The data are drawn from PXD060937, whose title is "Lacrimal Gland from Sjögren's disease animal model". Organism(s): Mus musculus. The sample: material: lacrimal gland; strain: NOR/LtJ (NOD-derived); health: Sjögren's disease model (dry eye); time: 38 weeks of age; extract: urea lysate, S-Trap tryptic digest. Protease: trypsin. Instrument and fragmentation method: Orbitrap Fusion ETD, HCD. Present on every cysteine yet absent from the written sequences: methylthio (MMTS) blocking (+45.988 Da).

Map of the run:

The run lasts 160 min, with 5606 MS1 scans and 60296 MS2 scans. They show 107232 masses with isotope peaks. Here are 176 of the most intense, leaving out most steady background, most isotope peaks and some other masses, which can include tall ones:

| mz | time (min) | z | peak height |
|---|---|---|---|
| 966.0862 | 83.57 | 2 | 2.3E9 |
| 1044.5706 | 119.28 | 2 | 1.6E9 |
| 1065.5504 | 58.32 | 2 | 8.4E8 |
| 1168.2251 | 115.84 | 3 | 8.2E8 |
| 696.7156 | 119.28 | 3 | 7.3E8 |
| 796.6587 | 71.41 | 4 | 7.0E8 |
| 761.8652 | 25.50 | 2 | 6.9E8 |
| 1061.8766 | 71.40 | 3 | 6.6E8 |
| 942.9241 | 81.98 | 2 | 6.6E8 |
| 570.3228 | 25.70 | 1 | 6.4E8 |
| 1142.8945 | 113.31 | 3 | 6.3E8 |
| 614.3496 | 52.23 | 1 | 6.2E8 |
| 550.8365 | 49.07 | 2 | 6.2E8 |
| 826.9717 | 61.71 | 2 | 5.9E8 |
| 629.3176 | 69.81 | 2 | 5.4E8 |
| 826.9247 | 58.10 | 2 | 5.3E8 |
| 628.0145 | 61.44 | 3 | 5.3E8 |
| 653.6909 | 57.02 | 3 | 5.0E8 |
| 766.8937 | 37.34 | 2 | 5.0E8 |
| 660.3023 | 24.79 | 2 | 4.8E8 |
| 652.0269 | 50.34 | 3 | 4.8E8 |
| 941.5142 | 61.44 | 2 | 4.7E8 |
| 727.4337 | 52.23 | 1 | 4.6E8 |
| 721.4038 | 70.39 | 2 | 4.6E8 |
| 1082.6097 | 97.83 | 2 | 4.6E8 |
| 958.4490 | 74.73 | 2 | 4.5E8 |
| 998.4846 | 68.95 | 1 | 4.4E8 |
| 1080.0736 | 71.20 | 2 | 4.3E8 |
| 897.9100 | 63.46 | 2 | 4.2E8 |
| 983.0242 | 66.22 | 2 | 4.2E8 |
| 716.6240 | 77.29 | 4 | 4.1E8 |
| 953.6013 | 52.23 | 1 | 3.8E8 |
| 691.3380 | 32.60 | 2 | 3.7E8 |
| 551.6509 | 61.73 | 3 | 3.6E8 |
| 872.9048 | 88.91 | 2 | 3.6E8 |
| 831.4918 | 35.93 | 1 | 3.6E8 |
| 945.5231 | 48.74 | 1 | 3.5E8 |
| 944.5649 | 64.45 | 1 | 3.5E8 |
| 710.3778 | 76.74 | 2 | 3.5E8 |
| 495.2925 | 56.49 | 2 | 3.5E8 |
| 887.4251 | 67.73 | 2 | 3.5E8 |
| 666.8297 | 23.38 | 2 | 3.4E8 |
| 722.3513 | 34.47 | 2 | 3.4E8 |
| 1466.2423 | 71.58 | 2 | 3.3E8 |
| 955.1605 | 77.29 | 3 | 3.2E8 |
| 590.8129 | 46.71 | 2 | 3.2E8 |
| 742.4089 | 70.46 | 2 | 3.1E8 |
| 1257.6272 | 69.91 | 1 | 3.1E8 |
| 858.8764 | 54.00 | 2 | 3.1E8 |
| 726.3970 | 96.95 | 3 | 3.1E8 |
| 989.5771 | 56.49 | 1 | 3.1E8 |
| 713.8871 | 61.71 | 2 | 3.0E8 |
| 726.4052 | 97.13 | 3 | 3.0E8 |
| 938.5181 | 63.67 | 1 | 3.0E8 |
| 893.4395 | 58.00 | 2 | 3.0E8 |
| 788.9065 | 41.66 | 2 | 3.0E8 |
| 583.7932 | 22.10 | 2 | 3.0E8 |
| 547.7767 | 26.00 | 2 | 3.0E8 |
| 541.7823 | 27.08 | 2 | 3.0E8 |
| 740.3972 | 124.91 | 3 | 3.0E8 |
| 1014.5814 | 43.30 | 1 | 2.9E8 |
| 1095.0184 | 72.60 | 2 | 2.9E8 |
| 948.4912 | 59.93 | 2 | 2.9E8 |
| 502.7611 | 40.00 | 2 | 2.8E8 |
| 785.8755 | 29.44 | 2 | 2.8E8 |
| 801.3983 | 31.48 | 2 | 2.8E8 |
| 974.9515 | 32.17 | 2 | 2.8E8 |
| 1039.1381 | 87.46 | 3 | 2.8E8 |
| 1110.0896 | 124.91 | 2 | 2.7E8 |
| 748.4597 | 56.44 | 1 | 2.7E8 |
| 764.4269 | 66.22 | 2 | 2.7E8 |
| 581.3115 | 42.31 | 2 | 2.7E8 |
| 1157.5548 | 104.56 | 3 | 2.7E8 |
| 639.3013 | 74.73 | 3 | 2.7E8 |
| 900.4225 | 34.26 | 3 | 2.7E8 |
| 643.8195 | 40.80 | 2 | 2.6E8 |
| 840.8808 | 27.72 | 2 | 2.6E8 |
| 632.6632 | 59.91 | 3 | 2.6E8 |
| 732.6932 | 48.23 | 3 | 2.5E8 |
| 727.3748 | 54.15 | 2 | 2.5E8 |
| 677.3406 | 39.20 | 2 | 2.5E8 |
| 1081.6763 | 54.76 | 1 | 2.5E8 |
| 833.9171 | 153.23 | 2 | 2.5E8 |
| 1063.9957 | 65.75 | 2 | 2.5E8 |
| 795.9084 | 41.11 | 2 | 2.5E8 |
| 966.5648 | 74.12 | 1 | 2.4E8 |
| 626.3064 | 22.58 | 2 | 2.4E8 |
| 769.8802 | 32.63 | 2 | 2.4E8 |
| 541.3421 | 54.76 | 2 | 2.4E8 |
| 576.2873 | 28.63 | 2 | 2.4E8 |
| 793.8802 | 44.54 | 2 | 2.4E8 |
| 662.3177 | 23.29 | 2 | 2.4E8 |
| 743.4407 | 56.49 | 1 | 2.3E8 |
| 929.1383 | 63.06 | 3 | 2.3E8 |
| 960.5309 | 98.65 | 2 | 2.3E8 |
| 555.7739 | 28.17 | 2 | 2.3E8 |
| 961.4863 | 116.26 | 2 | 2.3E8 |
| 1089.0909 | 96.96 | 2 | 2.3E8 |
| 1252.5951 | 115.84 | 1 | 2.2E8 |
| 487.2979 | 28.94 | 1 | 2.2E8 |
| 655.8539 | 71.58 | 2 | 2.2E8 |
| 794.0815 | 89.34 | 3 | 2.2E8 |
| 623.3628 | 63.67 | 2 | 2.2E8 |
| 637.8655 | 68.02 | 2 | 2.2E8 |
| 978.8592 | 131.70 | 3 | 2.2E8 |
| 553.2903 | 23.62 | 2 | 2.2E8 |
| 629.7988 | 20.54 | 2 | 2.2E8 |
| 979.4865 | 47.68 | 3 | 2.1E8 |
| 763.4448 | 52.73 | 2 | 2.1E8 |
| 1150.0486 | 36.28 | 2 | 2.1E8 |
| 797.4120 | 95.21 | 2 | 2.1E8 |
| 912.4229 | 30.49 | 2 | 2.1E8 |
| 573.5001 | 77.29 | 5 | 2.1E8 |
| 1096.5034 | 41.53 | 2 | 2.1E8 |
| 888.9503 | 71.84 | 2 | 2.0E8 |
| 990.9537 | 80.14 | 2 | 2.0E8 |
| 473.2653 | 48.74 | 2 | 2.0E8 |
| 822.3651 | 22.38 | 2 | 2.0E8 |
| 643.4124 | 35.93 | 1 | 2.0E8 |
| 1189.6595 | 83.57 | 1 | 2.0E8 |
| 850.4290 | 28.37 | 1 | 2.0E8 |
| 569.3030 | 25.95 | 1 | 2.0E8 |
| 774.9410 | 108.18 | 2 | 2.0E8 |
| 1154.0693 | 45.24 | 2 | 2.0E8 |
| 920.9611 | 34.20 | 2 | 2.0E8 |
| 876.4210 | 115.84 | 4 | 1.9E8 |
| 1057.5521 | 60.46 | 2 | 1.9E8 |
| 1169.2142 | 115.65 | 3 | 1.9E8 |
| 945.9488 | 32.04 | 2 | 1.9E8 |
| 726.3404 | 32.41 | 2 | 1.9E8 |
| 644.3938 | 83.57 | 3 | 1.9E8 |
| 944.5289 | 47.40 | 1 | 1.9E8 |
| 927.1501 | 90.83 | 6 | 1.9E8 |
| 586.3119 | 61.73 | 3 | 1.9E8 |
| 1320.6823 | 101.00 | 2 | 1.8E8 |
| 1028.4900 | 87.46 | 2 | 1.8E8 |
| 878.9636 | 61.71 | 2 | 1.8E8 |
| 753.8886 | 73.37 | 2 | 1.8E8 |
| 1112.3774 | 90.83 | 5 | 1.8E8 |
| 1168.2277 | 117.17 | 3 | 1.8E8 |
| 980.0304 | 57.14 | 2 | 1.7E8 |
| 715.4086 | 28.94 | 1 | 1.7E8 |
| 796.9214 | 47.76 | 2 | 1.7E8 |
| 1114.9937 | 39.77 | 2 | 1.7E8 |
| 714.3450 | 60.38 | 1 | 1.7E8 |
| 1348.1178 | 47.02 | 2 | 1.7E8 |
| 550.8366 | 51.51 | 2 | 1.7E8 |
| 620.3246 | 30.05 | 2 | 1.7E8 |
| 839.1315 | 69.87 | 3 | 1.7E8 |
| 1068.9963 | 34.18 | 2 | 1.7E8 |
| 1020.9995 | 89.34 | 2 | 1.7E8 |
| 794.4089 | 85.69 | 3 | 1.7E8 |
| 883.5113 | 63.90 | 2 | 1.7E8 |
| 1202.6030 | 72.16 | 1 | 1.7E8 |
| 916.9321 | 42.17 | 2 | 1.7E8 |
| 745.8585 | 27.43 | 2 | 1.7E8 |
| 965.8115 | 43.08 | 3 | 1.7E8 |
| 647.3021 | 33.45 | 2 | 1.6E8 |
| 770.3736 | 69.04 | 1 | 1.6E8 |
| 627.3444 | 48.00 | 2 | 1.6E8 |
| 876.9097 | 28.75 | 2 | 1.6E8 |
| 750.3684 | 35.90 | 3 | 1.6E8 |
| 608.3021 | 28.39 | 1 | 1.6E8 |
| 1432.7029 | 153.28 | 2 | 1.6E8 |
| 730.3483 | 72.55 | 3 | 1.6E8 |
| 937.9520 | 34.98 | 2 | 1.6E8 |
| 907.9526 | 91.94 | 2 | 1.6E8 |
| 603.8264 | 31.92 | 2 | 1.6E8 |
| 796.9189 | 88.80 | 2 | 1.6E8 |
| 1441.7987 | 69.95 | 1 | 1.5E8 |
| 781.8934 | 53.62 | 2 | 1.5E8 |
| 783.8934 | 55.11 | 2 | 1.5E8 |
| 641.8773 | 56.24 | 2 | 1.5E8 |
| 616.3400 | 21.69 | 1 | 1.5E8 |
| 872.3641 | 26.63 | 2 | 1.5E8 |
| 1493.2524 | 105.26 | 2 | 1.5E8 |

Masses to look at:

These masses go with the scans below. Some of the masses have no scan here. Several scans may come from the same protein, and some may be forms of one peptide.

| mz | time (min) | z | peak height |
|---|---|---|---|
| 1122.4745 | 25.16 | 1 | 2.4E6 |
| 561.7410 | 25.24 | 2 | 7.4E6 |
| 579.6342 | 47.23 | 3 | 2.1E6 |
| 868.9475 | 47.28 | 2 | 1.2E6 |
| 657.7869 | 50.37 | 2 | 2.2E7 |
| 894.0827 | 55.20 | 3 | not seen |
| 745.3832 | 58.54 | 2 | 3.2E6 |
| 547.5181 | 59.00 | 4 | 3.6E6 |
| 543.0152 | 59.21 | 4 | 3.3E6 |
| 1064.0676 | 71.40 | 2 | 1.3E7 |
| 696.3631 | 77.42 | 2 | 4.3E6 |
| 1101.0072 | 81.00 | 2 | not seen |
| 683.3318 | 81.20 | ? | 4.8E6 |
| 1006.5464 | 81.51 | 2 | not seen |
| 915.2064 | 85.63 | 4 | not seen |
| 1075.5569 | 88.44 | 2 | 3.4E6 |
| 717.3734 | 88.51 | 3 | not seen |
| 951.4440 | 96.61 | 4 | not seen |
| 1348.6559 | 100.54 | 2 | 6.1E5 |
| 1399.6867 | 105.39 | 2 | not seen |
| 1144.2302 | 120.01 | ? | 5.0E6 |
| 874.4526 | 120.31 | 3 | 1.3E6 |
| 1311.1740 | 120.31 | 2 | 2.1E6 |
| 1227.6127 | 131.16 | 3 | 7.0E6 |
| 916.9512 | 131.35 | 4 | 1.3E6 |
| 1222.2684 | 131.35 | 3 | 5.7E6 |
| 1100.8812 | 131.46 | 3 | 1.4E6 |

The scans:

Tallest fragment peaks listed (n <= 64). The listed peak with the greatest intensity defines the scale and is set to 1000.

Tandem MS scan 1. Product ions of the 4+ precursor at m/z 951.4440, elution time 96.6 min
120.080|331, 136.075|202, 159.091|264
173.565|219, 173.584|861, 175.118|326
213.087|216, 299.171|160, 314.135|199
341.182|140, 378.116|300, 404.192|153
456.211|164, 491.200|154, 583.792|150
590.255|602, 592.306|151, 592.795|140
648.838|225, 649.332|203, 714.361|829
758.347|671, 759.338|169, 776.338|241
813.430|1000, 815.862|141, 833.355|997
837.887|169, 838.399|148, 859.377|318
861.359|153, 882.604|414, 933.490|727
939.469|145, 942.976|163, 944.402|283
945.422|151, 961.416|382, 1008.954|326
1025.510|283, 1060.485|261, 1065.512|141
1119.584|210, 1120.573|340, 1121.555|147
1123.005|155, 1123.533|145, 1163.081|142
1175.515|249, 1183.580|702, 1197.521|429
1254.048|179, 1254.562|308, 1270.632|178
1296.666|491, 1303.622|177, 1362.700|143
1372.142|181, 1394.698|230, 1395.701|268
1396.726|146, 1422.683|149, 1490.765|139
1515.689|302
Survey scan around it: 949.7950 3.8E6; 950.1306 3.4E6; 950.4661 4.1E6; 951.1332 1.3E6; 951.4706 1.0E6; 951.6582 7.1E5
Annotation:
175.118,y1 +R
404.192,y3 +ND
590.255,y5 +GE
776.338,y6 +W
833.355,y7 +G
961.416,y8 +Q
1060.485,y9 +V
1175.515,y10 +D
1303.622,y11 +K
1515.689,y13 +PD
758.347,y13^2+
815.862,y14^2+ +D
859.377,y15^2+ +S
1008.954,y17^2+ +LW
1065.512,y18^2+ +L
1123.005,y19^2+ +D
1197.521,y20^2+ +C
1254.048,y21^2+ +L
714.361,b6
813.430,b7 +V
1025.510,b9 +PD
1183.580,b11 +TG
1296.666,b12 +L
648.838,b12^2+
1372.142,b24^2+
944.402,y8-NH3
213.087,int(PD)
314.135,int(PTD)
341.182,int(PDK)
378.116,int(LCD)
456.211,int(DPDK)
491.200,int(LLCD)
159.091,imm(W)
Putative IDs:
#1 IMRPTDVPDTGLLCDLLWSDPDKDVQGWGENDR (0.99)

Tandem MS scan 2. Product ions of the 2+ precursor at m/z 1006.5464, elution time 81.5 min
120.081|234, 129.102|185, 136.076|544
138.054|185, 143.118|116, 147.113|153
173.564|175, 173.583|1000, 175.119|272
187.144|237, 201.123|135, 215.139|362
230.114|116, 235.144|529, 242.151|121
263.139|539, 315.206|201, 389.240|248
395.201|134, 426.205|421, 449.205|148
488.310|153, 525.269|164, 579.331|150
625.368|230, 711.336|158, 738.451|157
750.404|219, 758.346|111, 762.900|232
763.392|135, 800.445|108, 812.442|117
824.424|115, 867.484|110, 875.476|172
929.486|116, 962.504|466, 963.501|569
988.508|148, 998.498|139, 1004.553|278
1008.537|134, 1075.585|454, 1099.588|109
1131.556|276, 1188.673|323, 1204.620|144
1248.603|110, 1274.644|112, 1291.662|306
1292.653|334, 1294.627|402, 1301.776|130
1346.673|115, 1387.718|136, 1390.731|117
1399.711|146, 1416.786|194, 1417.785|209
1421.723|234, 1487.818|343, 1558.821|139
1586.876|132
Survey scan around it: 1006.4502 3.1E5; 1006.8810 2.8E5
Annotation:
147.113,y1 +K
389.240,y3 +LE
488.310,y4 +V
625.368,y5 +H
738.451,y6 +I
867.484,y7 +E
1004.553,y8 +H
1075.585,y9 +A
1188.673,y10 +L
1301.776,y11 +I
1416.786,y12 +D
1487.818,y13 +A
1586.876,y14 +V
875.476,y15^2+ +Y
263.139,b2 +YV
426.205,b3 +Y
525.269,b4 +V
711.336,b6 +AD
824.424,b7 +I
1008.537,b9 +LA
1274.644,b11 +HE
1387.718,b12 +I
762.900,b13^2+ +H
812.442,b14^2+ +V
129.102,y1-H2O
235.144,a2
449.205,int(YVAD)
136.076,imm(Y)
1417.785,y12 M+1
Putative IDs:
#1 YVYVADILAHEIHVLEK (0.99)

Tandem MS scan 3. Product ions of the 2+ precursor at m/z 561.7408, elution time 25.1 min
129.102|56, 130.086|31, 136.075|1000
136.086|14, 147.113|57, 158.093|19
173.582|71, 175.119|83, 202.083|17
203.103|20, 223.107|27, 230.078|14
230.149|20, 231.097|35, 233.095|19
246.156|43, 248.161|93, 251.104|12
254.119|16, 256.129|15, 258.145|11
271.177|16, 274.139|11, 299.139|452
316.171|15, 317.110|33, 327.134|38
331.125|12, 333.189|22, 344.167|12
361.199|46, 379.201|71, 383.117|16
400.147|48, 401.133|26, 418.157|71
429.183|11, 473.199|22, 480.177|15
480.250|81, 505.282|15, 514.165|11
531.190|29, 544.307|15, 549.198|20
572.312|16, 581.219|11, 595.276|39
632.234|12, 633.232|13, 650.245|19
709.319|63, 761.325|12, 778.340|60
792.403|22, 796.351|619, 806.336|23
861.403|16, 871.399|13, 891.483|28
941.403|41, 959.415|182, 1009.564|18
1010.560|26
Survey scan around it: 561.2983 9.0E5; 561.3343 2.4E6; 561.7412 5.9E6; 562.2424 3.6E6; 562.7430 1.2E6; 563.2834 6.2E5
Annotation:
147.113,y1 +K
248.161,y2 +T
379.201,y3 +M
480.250,y4 +T
595.276,y5 +D
709.319,y6 +N
796.351,y7 +S
959.415,y8 +Y
327.134,b2 +YY
129.102,y1-H2O
130.086,y1-NH3
230.149,y2-H2O
778.340,y7-H2O
941.403,y8-H2O
299.139,a2
202.083,int(SN)
223.107,int(YS-CO)
230.078,int(ND)
233.095,int(TM)
251.104,int(YS)
317.110,int(SND)
331.125,int(NDT)
418.157,int(SNDT)
136.075,imm(Y)
Putative IDs:
#1 YYSNDTMTK (0.99)

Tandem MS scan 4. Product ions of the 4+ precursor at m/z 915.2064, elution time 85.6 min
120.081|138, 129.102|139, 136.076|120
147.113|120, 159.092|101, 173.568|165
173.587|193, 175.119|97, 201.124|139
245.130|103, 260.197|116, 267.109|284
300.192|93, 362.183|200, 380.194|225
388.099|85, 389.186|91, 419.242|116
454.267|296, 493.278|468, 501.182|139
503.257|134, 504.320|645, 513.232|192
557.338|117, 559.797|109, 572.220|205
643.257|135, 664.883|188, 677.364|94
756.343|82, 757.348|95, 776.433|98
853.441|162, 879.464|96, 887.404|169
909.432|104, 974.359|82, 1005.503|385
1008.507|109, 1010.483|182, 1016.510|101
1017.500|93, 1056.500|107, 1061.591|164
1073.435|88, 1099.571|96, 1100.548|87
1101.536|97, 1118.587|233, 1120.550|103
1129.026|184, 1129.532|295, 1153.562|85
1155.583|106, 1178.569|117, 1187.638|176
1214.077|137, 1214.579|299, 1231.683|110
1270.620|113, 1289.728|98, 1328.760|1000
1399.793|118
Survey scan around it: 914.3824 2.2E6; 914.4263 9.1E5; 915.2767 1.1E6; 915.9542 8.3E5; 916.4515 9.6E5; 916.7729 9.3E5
Annotation:
147.113,y1 +K
260.197,y2 +L
504.320,y4 +PF
853.441,y7 +FSD
1016.510,y8 +Y
1153.562,y9 +H
1129.026,y19^2+
1214.077,y21^2+ +AV
1270.620,y22^2+ +I
267.109,b2 +HE
380.194,b3 +L
493.278,b4 +L
677.364,b6 +PS
776.433,b7 +V
1005.503,b9 +ND
503.257,b9^2+
1118.587,b10 +I
559.797,b10^2+
129.102,y1-H2O
362.183,b3-H2O
245.130,int(PF)
513.232,int(PSVND)
120.081,imm(F)
136.076,imm(Y)
1129.532,y19^2+ M+1
1214.579,y21^2+ M+1
Putative IDs:
#1 HELLPSVNDIIAVGPTHFYATNDHYFSDPFLK (0.99)

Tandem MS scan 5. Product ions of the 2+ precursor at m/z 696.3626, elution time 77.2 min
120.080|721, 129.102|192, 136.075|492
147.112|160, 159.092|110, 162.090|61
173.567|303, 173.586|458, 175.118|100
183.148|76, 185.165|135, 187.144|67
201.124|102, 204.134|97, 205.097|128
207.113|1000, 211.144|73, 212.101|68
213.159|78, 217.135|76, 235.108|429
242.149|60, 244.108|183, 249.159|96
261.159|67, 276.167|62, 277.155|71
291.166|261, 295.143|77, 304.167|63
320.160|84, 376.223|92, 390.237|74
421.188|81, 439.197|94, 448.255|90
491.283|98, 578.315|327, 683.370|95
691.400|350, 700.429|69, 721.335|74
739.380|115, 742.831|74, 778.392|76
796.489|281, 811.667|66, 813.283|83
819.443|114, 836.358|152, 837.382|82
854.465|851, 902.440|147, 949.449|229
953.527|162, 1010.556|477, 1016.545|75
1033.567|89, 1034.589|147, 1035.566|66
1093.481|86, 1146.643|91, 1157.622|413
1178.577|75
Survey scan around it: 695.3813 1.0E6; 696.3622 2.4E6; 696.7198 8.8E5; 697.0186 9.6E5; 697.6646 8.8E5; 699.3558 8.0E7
Annotation:
147.112,y1 +K
204.134,y2 +G
291.166,y3 +S
390.237,y4 +V
491.283,y5 +T
578.315,y6 +S
691.400,y7 +L
854.465,y8 +Y
953.527,y9 +V
1010.556,y10 +G
1157.622,y11 +F
235.108,b2 +SF
439.197,b4 +FG
129.102,y1-H2O
421.188,b4-H2O
207.113,a2
201.124,int(LS)
205.097,int(FG)
249.159,int(YL-CO)
277.155,int(YL)
295.143,int(FF)
304.167,int(FGV)
320.160,int(GVY)
376.223,int(VYL)
120.080,imm(F)
136.075,imm(Y)
Putative IDs:
#1 SFFGVYLSTVSGK (0.99)

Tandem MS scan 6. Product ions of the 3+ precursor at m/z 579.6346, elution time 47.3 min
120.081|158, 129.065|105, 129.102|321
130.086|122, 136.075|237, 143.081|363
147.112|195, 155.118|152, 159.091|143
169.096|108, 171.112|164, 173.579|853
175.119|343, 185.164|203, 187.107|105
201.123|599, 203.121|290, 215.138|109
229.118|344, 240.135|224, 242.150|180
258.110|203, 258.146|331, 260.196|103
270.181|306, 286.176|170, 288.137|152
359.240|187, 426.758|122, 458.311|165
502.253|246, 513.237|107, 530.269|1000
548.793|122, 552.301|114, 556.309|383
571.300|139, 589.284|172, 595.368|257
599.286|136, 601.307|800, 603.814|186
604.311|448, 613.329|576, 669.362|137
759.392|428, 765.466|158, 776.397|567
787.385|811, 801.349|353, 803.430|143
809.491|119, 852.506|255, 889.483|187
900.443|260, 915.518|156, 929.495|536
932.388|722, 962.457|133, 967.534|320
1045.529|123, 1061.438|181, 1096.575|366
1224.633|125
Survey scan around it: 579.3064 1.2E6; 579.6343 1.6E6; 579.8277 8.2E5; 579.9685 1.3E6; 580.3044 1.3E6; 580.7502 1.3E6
Annotation:
175.119,y1 +R
359.240,y3 +LA
458.311,y4 +V
595.368,y5 +H
765.466,y7 +GL
852.506,y8 +S
426.758,y8^2+
967.534,y9 +D
1096.575,y10 +E
548.793,y10^2+
1224.633,y11 +Q
669.362,y12^2+ +L
143.081,b2 +AA
603.814,y11-H2O^2+
604.311,y11-NH3^2+
Putative IDs:
#1 AAAGELQEDSGLHVLAR (0.99)
Probably mixed in: VMGLGLSPEEK [z=2] - y1 147.112, b3 288.137, y4 502.253, y5 589.284, y7 759.392, y9 929.495

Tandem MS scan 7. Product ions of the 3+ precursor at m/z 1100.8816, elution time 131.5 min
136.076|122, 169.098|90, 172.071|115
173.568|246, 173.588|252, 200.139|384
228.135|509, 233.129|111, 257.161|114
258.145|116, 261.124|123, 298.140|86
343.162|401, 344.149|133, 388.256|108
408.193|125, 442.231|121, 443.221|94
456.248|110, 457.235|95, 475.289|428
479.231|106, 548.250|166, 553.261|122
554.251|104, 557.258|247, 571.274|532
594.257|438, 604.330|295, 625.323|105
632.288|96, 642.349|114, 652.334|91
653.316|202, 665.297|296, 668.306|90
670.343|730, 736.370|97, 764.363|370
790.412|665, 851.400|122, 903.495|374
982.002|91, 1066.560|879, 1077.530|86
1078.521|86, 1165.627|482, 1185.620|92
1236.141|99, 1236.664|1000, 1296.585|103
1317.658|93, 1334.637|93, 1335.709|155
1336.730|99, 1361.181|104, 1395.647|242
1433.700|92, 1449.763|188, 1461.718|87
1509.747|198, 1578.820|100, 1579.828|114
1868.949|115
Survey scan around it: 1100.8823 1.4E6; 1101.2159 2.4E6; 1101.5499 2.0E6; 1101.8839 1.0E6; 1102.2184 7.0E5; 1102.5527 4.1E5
Annotation:
388.256,y3 +LQK
475.289,y4 +S
604.330,y5 +E
790.412,y6 +W
903.495,y7 +I
1066.560,y8 +Y
1165.627,y9 +V
1236.664,y10 +A
1578.820,y13 +ENV
228.135,b2 +NL
343.162,b3 +D
456.248,b4 +L
571.274,b5 +D
670.343,b6 +V
1077.530,b9 +PYF
1334.637,b12 +ADA
1433.700,b13 +V
257.161,y2-H2O
258.145,y2-NH3
553.261,b5-H2O
554.251,b5-NH3
652.334,b6-H2O
653.316,b6-NH3
200.139,a2
642.349,a6
233.129,int(PY-CO)
261.124,int(PY)
408.193,int(PYF)
479.231,int(PYFA)
594.257,int(PYFAD)
665.297,int(PYFADA)
136.076,imm(Y)
1579.828,y13 M+1
Putative IDs:
#1 NLDLDVPYFADAVSTTENVAVYIWESLQK (0.99)

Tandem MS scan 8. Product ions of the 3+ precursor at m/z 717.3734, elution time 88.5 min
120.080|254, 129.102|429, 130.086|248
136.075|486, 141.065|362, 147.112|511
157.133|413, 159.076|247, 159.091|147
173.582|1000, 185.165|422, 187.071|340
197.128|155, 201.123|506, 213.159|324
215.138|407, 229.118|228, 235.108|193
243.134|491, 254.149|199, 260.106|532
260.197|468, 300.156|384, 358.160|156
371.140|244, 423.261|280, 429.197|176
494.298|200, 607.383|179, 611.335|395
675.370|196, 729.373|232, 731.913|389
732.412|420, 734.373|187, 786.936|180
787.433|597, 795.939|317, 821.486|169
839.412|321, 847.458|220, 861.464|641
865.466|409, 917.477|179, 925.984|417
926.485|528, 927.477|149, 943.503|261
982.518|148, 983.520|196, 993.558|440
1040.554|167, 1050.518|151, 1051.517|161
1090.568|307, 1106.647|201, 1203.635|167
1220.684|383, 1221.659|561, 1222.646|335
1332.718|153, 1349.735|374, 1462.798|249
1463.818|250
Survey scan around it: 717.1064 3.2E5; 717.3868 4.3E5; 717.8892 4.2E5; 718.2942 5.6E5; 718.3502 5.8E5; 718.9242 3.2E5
Annotation:
147.112,y1 +K
260.197,y2 +L
423.261,y3 +Y
494.298,y4 +A
607.383,y5 +L
865.466,y7 +EE
993.558,y8 +K
1106.647,y9 +L
1220.684,y10 +N
1349.735,y11 +E
675.370,y11^2+
1462.798,y12 +I
731.913,y12^2+
795.939,y13^2+ +Q
861.464,y14^2+ +M
925.984,y15^2+ +E
982.518,y16^2+ +L
187.071,b2 +AD
300.156,b3 +L
429.197,b4 +E
129.102,y1-H2O
130.086,y1-NH3
847.458,y7-H2O
1332.718,y11-NH3
786.936,y13-H2O^2+
787.433,y13-NH3^2+
917.477,y15-NH3^2+
159.076,a2
201.123,int(DL-CO)
215.138,int(LE-CO)
229.118,int(DL)
235.108,int(AY)
243.134,int(LE)
260.106,int(MQ)
358.160,int(DLE)
136.075,imm(Y)
732.412,y12^2+ M+1
926.485,y15^2+ M+1
Putative IDs:
#1 ADLEMQIENLKEELAYLK (0.99)

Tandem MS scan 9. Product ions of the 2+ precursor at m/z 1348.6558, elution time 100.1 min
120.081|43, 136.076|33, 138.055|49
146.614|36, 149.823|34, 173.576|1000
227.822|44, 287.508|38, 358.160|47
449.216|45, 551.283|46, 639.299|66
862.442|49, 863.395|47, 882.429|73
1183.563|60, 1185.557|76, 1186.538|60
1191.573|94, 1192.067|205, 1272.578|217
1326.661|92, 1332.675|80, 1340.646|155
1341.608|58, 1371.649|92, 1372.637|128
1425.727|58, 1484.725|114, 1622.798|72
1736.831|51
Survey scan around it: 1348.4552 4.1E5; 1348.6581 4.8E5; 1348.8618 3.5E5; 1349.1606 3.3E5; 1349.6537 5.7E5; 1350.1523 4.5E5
Annotation: no ion series assigned
Putative IDs: no confident match

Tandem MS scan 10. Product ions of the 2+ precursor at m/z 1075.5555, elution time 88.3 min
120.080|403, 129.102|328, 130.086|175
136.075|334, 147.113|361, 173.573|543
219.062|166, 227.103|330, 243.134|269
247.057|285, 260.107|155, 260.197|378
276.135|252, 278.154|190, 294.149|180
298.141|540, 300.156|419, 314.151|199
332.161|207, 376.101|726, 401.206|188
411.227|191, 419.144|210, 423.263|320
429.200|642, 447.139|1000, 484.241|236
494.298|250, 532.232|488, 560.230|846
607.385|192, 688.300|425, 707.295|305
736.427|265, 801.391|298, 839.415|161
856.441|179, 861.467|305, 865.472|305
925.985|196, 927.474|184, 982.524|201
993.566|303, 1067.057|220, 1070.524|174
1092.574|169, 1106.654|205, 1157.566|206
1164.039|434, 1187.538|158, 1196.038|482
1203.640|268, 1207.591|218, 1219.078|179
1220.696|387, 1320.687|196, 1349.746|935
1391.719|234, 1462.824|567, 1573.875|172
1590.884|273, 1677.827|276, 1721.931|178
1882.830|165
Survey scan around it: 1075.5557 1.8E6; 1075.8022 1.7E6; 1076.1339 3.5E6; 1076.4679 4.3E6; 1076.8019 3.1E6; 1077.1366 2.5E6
The same neutral mass as scan 8, in a different charge state and at about the same time. The peaks in common include scan 8's y8, y9, y10, y11, y12, y14^2+, y15^2+ and y16^2+.
Annotation:
147.113,y1 +K
260.197,y2 +L
423.263,y3 +Y
494.298,y4 +A
607.385,y5 +L
736.427,y6 +E
865.472,y7 +E
993.566,y8 +K
1106.654,y9 +L
1220.696,y10 +N
1349.746,y11 +E
1462.824,y12 +I
1590.884,y13 +Q
1721.931,y14 +M
861.467,y14^2+
925.985,y15^2+ +E
982.524,y16^2+ +L
300.156,b3 +ADL
429.200,b4 +E
688.300,b6 +MQ
801.391,b7 +I
1157.566,b10 +ENL
129.102,y1-H2O
130.086,y1-NH3
401.206,a4
1067.057,precursor-NH3^2+
243.134,int(LE)
260.107,int(MQ)
136.075,imm(Y)
Putative IDs:
#1 ADLEMQIENLKEELAYLK (0.99)

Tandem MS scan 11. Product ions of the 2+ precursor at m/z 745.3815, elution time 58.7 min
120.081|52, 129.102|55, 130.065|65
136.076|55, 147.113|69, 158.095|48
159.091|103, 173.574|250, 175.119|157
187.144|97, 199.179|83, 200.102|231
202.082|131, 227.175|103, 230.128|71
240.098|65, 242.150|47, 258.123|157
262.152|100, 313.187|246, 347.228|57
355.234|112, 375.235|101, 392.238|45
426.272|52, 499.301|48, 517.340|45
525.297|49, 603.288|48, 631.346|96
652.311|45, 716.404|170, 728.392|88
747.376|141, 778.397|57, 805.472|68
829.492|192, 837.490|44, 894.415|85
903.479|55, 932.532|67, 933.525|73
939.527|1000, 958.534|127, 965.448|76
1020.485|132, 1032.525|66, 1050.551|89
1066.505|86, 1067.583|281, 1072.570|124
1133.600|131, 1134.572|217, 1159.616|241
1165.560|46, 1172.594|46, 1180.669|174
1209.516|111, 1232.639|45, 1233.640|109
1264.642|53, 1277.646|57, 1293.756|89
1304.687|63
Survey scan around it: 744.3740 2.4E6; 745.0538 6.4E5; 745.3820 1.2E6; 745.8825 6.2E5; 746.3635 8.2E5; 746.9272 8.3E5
Annotation:
147.113,y1 +K
347.228,y3 +SL
517.340,y5 +GI
903.479,y8 +EEQ
1032.525,y9 +E
1232.639,y11 +VT
258.123,b2 +WA
129.102,y1-H2O
230.128,a2
159.091,imm(W)
Putative IDs:
#1 WAVTEEEQGISLK (0.90)
Probably mixed in: SGGMSNELNNIISR [z=2] - y1 175.119, b3 202.082, y2 262.152, y3 375.235, y6 716.404, y7 829.492, y8 958.534, y9 1072.570

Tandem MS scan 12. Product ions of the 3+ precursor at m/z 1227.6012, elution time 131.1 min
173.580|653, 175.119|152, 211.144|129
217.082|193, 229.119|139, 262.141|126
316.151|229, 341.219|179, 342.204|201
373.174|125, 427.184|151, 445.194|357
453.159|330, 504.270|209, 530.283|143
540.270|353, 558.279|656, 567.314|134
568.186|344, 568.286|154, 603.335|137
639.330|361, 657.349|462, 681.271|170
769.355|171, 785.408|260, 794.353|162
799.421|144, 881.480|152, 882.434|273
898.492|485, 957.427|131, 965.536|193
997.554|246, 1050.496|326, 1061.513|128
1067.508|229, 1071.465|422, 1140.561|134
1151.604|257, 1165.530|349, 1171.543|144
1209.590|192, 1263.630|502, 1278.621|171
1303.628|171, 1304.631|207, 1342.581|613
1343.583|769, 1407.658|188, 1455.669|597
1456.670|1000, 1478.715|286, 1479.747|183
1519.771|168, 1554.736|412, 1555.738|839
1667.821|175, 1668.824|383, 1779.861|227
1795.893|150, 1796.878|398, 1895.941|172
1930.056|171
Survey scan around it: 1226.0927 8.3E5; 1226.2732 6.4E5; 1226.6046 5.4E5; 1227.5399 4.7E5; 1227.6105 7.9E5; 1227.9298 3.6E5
Annotation:
262.141,y2 +DK
504.270,y4 +LE
603.335,y5 +V
1050.496,y9
1165.530,y10 +D
1278.621,y11 +L
1407.658,y12 +E
1478.715,y13 +A
1779.861,y16 +STL
1209.590,y22^2+
769.355,b6
882.434,b7 +L
1067.508,b9 +GQ
1263.630,b11 +PV
373.174,y3-H2O
Putative IDs:
#1 MM[Oxidation]FPVFLGQPVPPEMLASTLAELDGCLQVLEDK (0.80)
#2 M[Oxidation]MFPVFLGQPVPPEMLASTLAELDGCLQVLEDK (0.05)
Same sequence; the site is what is uncertain.
Probably mixed in: SEVELVQLVIDGVNYLIDCER [z=2] - y1 175.119, b2 217.082, b3 316.151, b4 445.194, y3 453.159, b5 558.279, y4 568.186, b6 657.349, y5 681.271, b7 785.408, y6 794.353, b8 898.492, y7 957.427, y8 1071.465, y11 1342.581, y12 1455.669, y13 1554.736, y14 1667.821, y15 1795.893

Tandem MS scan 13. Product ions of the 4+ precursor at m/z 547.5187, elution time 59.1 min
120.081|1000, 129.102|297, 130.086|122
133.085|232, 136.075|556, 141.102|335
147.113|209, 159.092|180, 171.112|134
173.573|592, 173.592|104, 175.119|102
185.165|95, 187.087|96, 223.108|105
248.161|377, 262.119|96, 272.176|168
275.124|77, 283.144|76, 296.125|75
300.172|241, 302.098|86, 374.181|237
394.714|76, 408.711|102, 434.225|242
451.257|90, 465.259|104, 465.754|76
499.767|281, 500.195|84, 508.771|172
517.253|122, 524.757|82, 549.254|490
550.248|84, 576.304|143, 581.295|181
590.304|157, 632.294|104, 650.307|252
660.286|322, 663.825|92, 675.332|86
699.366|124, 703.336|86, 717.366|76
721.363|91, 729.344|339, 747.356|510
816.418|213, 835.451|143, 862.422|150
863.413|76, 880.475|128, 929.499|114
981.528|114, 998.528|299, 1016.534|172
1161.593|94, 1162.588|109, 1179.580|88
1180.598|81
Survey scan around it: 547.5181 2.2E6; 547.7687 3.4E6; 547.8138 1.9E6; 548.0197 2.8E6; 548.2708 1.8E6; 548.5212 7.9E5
Annotation:
147.113,y1 +K
248.161,y2 +T
434.225,y4 +GE
549.254,y5 +D
650.307,y6 +T
747.356,y7 +P
374.181,y7^2+
300.172,b2 +LW
816.418,b6
408.711,b6^2+
929.499,b7 +L
465.259,b7^2+
1016.534,b8 +S
508.771,b8^2+
590.304,b9^2+ +Y
129.102,y1-H2O
130.086,y1-NH3
632.294,y6-H2O
729.344,y7-H2O
998.528,b8-H2O
499.767,b8-H2O^2+
1161.593,b9-H2O
581.295,b9-H2O^2+
272.176,a2
262.119,int(FN)
275.124,int(HH)
302.098,int(DGE)
517.253,int(LHHE)
120.081,imm(F)
136.075,imm(Y)
159.092,imm(W)
1162.588,b9-H2O M+1
Putative IDs:
#1 LWLHHELSYFNPTDGETK (0.99)

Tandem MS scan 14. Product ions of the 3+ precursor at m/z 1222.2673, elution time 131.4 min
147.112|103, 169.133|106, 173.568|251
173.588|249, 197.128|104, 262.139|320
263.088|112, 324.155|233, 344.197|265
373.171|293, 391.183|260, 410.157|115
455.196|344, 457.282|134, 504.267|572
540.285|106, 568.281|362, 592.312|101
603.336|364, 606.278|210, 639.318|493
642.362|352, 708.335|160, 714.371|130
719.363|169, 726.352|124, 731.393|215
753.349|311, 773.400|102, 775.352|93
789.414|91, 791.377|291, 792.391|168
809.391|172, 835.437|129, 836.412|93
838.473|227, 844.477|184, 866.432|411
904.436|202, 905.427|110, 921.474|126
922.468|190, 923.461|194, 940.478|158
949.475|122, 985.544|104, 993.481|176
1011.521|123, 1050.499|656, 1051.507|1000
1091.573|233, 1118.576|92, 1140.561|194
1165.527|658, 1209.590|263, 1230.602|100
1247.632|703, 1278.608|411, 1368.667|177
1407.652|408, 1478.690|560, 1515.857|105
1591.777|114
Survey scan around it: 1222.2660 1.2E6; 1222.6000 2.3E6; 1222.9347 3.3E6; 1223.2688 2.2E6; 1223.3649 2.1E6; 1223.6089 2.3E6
Annotation:
147.112,y1 +K
262.139,y2 +D
391.183,y3 +E
504.267,y4 +L
603.336,y5 +V
731.393,y6 +Q
844.477,y7 +L
993.481,y8 +C
1050.499,y9 +G
1165.527,y10 +D
1278.608,y11 +L
1407.652,y12 +E
1478.690,y13 +A
1591.777,y14 +L
1209.590,y22^2+
263.088,b2 +MM
410.157,b3 +F
606.278,b5 +PV
753.349,b6 +F
866.432,b7 +L
923.461,b8 +G
1051.507,b9 +Q
1247.632,b11 +PV
373.171,y3-H2O
714.371,y6-NH3
1230.602,b11-NH3
169.133,int(PV-CO)
197.128,int(PV)
324.155,int(PPE)
344.197,int(FPV)
455.196,int(PPEM)
457.282,int(PVFL)
568.281,int(PPEML)
639.318,int(PPEMLA)
642.362,int(PVFLGQ)
Putative IDs:
#1 MMFPVFLGQPVPPEMLASTLAELDGCLQVLEDK (0.99)

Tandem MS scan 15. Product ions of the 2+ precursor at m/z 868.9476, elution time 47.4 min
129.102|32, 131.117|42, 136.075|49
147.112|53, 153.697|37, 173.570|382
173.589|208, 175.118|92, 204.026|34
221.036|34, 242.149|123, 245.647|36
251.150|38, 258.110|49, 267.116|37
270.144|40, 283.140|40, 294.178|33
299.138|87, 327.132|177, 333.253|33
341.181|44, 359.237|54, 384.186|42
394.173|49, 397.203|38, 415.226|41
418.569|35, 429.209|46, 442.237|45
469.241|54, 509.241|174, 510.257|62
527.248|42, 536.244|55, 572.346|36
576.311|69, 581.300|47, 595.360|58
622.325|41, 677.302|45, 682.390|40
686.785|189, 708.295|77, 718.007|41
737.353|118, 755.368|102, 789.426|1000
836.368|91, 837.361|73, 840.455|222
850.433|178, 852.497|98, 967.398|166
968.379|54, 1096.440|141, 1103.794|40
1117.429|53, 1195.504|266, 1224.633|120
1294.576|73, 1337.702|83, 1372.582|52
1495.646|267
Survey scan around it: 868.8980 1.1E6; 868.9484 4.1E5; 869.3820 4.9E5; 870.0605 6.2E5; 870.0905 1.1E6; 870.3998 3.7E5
Same neutral mass as scan 6, at another charge and at about the same time. Recurring here: that scan's y1, y3, y5, y8 and y11.
Annotation:
175.118,y1 +R
359.237,y3 +LA
595.360,y5 +HV
852.497,y8 +SGL
1224.633,y11 +QED
1337.702,y12 +L
737.353,b15-H2O^2+
Putative IDs:
#1 AAAGELQEDSGLHVLAR (0.90)
Probably mixed in: IQGGSVVEMQGDEMTR [z=2] - b2 242.149, y4 536.244, y6 708.295, y10 1195.504, y14 1495.646

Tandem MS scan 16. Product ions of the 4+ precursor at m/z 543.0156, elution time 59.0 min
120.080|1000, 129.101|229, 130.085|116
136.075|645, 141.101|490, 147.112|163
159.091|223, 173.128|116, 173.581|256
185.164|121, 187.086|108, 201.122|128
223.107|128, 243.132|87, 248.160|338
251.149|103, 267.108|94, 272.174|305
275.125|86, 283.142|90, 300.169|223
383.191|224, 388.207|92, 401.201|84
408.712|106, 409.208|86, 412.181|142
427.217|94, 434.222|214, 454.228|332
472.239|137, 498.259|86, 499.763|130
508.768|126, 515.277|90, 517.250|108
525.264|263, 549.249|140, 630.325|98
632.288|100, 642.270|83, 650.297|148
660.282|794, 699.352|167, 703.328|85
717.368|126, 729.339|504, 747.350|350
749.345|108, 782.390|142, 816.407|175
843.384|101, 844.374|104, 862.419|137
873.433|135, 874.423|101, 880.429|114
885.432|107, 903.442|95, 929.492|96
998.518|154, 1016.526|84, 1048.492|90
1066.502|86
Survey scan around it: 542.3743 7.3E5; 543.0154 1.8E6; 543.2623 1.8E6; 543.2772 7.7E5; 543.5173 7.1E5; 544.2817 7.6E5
Annotation: no ion series assigned
Putative IDs: no reliable match

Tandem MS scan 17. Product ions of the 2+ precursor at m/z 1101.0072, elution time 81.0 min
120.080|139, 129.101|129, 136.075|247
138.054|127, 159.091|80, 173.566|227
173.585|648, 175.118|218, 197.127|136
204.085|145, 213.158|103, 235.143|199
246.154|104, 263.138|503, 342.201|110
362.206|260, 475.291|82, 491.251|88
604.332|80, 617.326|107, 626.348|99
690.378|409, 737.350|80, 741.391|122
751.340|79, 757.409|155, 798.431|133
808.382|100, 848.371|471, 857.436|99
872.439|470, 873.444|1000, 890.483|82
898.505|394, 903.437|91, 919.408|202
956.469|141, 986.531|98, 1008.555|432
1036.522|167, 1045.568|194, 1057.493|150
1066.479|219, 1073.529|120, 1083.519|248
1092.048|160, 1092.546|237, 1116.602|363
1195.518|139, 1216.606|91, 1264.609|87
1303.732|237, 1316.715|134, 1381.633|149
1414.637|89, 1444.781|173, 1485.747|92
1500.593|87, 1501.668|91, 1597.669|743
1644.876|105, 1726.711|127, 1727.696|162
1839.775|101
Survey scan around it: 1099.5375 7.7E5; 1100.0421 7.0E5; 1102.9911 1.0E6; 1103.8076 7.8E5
Annotation:
175.118,y1 +R
246.154,y2 +A
848.371,y7
919.408,y8 +A
1066.479,y9 +F
1195.518,y10 +E
1597.669,y14
1726.711,y15 +E
1839.775,y16 +I
263.138,b2 +VY
362.206,b3 +V
475.291,b4 +I
604.332,b5 +E
857.436,b8-H2O
235.143,a2
342.201,int(VIE)
120.080,imm(F)
136.075,imm(Y)
Putative IDs:
#1 VYVIEPSSMEFAPCQVEAR (0.99)

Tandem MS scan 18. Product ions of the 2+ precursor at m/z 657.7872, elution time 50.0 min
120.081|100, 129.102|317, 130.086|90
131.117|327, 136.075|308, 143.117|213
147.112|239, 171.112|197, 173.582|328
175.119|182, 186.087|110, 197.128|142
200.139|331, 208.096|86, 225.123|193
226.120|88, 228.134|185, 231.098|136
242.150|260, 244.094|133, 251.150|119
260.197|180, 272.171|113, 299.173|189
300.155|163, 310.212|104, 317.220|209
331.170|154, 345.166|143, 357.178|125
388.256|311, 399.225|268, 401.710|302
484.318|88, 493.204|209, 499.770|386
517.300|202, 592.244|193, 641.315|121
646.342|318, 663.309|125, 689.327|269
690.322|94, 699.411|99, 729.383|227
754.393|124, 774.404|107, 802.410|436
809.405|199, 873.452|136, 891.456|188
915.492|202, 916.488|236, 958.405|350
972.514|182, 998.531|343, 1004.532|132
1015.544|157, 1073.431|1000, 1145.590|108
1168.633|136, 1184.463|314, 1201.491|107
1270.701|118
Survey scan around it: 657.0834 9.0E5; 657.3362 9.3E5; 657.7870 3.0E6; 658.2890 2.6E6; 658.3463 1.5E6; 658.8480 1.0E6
Annotation:
147.112,y1 +K
260.197,y2 +L
317.220,y3 +G
388.256,y4 +A
517.300,y5 +E
646.342,y6 +E
809.405,y7 +Y
958.405,y8 +C
1073.431,y9 +D
1201.491,y10 +Q
242.150,b2 +IQ
357.178,b3 +D
129.102,y1-H2O
130.086,y1-NH3
1184.463,y10-NH3
592.244,y10-H2O^2+
225.123,b2-NH3
136.075,imm(Y)
Putative IDs:
#1 IQDCYEEAGLK (0.99)

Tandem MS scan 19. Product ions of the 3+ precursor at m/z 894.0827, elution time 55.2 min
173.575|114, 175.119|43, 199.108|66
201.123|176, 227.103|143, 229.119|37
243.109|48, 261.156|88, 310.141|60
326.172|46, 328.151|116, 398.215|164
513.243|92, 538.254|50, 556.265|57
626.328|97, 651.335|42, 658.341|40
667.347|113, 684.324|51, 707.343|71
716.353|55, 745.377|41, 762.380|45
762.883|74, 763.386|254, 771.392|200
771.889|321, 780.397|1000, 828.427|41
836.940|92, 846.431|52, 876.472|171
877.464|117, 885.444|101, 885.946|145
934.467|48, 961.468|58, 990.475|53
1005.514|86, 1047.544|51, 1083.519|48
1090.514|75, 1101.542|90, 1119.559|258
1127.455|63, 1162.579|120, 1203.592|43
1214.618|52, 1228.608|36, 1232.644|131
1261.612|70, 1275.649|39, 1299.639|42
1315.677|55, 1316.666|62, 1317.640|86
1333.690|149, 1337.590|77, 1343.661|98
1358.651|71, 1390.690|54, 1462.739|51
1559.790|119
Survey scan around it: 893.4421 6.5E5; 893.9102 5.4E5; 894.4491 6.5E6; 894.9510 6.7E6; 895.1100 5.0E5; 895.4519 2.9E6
Annotation:
1127.455,y10
1337.590,y12 +PL
1101.542,b10
1214.618,b11 +I
1343.661,b12 +E
1083.519,b10-H2O
1315.677,a12
Putative IDs:
#1 WSSTRPEVASIEPLGSSEQQCSQK (0.60)
Probably mixed in: DLPETLNELHLDHNK [z=2] - b2 229.119, y2 261.156, b3 326.172, y3 398.215, y4 513.243, b5 556.265, y5 626.328, y6 763.386, y7 876.472, y8 1005.514, y9 1119.559, b10 1162.579, y10 1232.644, y11 1333.690, b12 1390.690, y12 1462.739, y13 1559.790

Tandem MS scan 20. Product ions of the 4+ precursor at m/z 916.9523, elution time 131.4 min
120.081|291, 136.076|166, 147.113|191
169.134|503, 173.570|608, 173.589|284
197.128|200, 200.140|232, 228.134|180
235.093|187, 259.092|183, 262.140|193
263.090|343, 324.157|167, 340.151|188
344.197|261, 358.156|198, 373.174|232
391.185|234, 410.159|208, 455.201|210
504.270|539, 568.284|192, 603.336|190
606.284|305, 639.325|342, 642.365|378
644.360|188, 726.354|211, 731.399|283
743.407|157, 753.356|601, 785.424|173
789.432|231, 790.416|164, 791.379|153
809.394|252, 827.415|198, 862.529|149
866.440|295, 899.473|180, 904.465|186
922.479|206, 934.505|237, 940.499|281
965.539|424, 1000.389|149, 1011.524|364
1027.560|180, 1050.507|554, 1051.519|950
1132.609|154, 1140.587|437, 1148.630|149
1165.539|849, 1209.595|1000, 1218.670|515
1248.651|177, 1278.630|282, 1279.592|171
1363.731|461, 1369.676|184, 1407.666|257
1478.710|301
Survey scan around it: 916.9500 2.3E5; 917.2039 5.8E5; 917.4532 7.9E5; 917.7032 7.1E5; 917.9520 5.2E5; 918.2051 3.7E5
Same neutral mass as scan 14, at another charge and at about the same time. The peaks in common include scan 14's y5, y6, y9, y10, y11, y12, y13 and y22^2+.
Annotation:
147.113,y1 +K
262.140,y2 +D
391.185,y3 +E
504.270,y4 +L
603.336,y5 +V
731.399,y6 +Q
1050.507,y9 +GCL
1165.539,y10 +D
1278.630,y11 +L
1407.666,y12 +E
1478.710,y13 +A
1209.595,y22^2+
263.090,b2 +MM
410.159,b3 +F
606.284,b5 +PV
753.356,b6 +F
866.440,b7 +L
1051.519,b9 +GQ
373.174,y3-H2O
235.093,a2
169.134,int(PV-CO)
197.128,int(PV)
200.140,int(QV-CO)
228.134,int(QV)
324.157,int(PPE)
455.201,int(PPEM)
568.284,int(PPEML)
639.325,int(PPEMLA)
642.365,int(PVFLGQ)
120.081,imm(F)
Putative IDs:
#1 MMFPVFLGQPVPPEMLASTLAELDGCLQVLEDK (0.99)

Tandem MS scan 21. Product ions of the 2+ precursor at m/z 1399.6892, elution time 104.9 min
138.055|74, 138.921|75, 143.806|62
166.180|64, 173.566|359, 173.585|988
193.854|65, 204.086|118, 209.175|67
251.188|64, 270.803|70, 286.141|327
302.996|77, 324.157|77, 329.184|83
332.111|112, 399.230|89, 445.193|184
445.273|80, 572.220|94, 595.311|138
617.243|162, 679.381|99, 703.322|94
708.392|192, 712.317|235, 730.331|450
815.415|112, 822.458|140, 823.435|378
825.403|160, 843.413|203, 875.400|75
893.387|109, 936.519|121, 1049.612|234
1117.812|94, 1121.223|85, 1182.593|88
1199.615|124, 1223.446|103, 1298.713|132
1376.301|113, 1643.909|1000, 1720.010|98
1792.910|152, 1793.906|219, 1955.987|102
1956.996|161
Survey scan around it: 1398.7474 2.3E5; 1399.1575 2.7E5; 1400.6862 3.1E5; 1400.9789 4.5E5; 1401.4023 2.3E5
Annotation:
445.273,y4
679.381,y6 +YA
823.435,y8 +GS
936.519,y9 +L
1049.612,y10 +L
1643.909,y16
822.458,y16^2+
1792.910,y17 +C
1955.987,y18 +Y
286.141,b3 +DGI
399.230,b4 +L
730.331,b7 +SDE
843.413,b8 +I
329.184,y3-NH3
712.317,b7-H2O
825.403,b8-H2O
815.415,a8
324.157,int(PPE)
332.111,int(SDE)
445.193,int(LSDE)
595.311,int(PPETAV)
1793.906,y17 M+1
1956.996,y18 M+1
Putative IDs:
#1 DGILSDEIYCPPETAVLLGSYAVQAK (0.90)

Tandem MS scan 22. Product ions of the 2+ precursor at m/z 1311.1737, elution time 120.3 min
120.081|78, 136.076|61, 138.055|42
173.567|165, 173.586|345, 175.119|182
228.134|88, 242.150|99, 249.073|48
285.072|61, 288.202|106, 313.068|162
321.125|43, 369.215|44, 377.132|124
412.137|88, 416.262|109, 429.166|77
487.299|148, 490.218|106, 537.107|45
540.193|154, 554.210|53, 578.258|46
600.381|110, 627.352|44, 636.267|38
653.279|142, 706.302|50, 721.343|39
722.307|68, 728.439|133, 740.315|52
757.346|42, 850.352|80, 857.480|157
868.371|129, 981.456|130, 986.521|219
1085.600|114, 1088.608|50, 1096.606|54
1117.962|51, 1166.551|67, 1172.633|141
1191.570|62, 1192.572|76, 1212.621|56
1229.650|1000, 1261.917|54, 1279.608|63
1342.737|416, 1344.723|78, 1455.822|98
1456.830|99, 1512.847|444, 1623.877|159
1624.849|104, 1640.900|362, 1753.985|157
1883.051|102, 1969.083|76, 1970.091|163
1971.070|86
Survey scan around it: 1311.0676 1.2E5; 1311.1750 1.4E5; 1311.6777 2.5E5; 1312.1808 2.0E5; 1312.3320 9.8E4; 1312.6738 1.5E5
Annotation:
175.119,y1 +R
288.202,y2 +L
416.262,y3 +Q
487.299,y4 +A
600.381,y5 +L
728.439,y6 +Q
857.480,y7 +E
986.521,y8 +E
1085.600,y9 +V
1172.633,y10 +S
1229.650,y11 +G
1342.737,y12 +I
1455.822,y13 +L
1512.847,y14 +G
1640.900,y15 +Q
1753.985,y16 +I
1969.083,y18 +SQ
313.068,b2 +YC
412.137,b3 +V
540.193,b4 +Q
653.279,b5 +L
740.315,b6 +S
868.371,b7 +Q
981.456,b8 +I
1166.551,b10 +QG
1279.608,b11 +L
1212.621,y11-NH3
1623.877,y15-NH3
1096.606,y20-H2O^2+
722.307,b6-H2O
850.352,b7-H2O
285.072,a2
228.134,int(VQ)
242.150,int(QL)
249.073,int(CV)
377.132,int(CVQ)
490.218,int(CVQL)
136.076,imm(Y)
1456.830,y13 M+1
1970.091,y18 M+1
Putative IDs:
#1 YCVQLSQIQGLIGSVEEQLAQLR (0.99)

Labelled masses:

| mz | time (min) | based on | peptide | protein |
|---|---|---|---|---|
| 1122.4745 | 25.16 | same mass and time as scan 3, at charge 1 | YYSNDTMTK | Scgb2b3 |
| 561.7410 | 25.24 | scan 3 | YYSNDTMTK | Scgb2b3 |
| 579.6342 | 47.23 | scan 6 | AAAGELQEDSGLHVLAR | a variant or close relative of Efhd2 |
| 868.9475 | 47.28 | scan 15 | AAAGELQEDSGLHVLAR | a variant or close relative of Efhd2 |
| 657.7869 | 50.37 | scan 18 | IQDCYEEAGLK | Scgb2b3 |
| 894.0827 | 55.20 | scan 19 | WSSTRPEVASIEPLGSSEQQCSQK (uncertain) | Nup210, if the peptide is right |
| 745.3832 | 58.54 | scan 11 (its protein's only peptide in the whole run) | WAVTEEEQGISLK | Fgfbp1 (rests on one peptide) |
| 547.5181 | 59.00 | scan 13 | LWLHHELSYFNPTDGETK | Scgb2b3 |
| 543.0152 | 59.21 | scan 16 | unknown | - |
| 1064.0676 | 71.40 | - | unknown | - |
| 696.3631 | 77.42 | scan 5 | SFFGVYLSTVSGK | Scgb2b3 |
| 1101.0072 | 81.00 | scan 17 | VYVIEPSSMEFAPCQVEAR | Nup210 |
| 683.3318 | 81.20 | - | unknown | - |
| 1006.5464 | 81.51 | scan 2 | YVYVADILAHEIHVLEK | Pon2 |
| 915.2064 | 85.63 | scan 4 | HELLPSVNDIIAVGPTHFYATNDHYFSDPFLK | Pon2 |
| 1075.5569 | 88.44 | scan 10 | ADLEMQIENLKEELAYLK | Krt17 (or a close relative), a contaminant |
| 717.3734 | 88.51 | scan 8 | ADLEMQIENLKEELAYLK | Krt17 (or a close relative), a contaminant |
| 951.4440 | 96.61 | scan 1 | IMRPTDVPDTGLLCDLLWSDPDKDVQGWGENDR | Ppp1cb |
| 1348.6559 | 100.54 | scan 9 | unknown | - |
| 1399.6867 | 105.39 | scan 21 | DGILSDEIYCPPETAVLLGSYAVQAK | Ezr |
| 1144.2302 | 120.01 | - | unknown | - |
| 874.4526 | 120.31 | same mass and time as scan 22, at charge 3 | YCVQLSQIQGLIGSVEEQLAQLR | Krt17 (or a close relative), a contaminant |
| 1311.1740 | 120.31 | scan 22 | YCVQLSQIQGLIGSVEEQLAQLR | Krt17 (or a close relative), a contaminant |
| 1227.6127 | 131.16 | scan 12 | MM[Oxidation]FPVFLGQPVPPEMLASTLAELDGCLQVLEDK (site uncertain) | glutathione transferase (G3UYJ7) |
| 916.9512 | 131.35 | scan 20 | MMFPVFLGQPVPPEMLASTLAELDGCLQVLEDK | glutathione transferase (G3UYJ7) |
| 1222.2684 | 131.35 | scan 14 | MMFPVFLGQPVPPEMLASTLAELDGCLQVLEDK | glutathione transferase (G3UYJ7) |
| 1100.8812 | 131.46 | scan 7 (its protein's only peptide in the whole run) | NLDLDVPYFADAVSTTENVAVYIWESLQK | Pts (rests on one peptide) |

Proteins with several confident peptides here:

- Scans 2 and 4: 2 peptides of Serum paraoxonase/arylesterase 2 (Pon2, Q62086). These scans cover residues 160-191 and 233-249 of its 354 residues.
- Scans 3, 5, 13 and 18: 4 peptides of Androgen-binding protein (Scgb2b3, D2XZ38). These scans cover residues 27-39, 41-58, 63-73 and 94-102 of its 112 residues.
- Scans 8, 10 and 22: 2 peptides of Keratin, type I cytoskeletal 17 (Krt17, Q9QWL7), a common contaminant. These scans cover residues 202-219 and 335-357 of its 433 residues.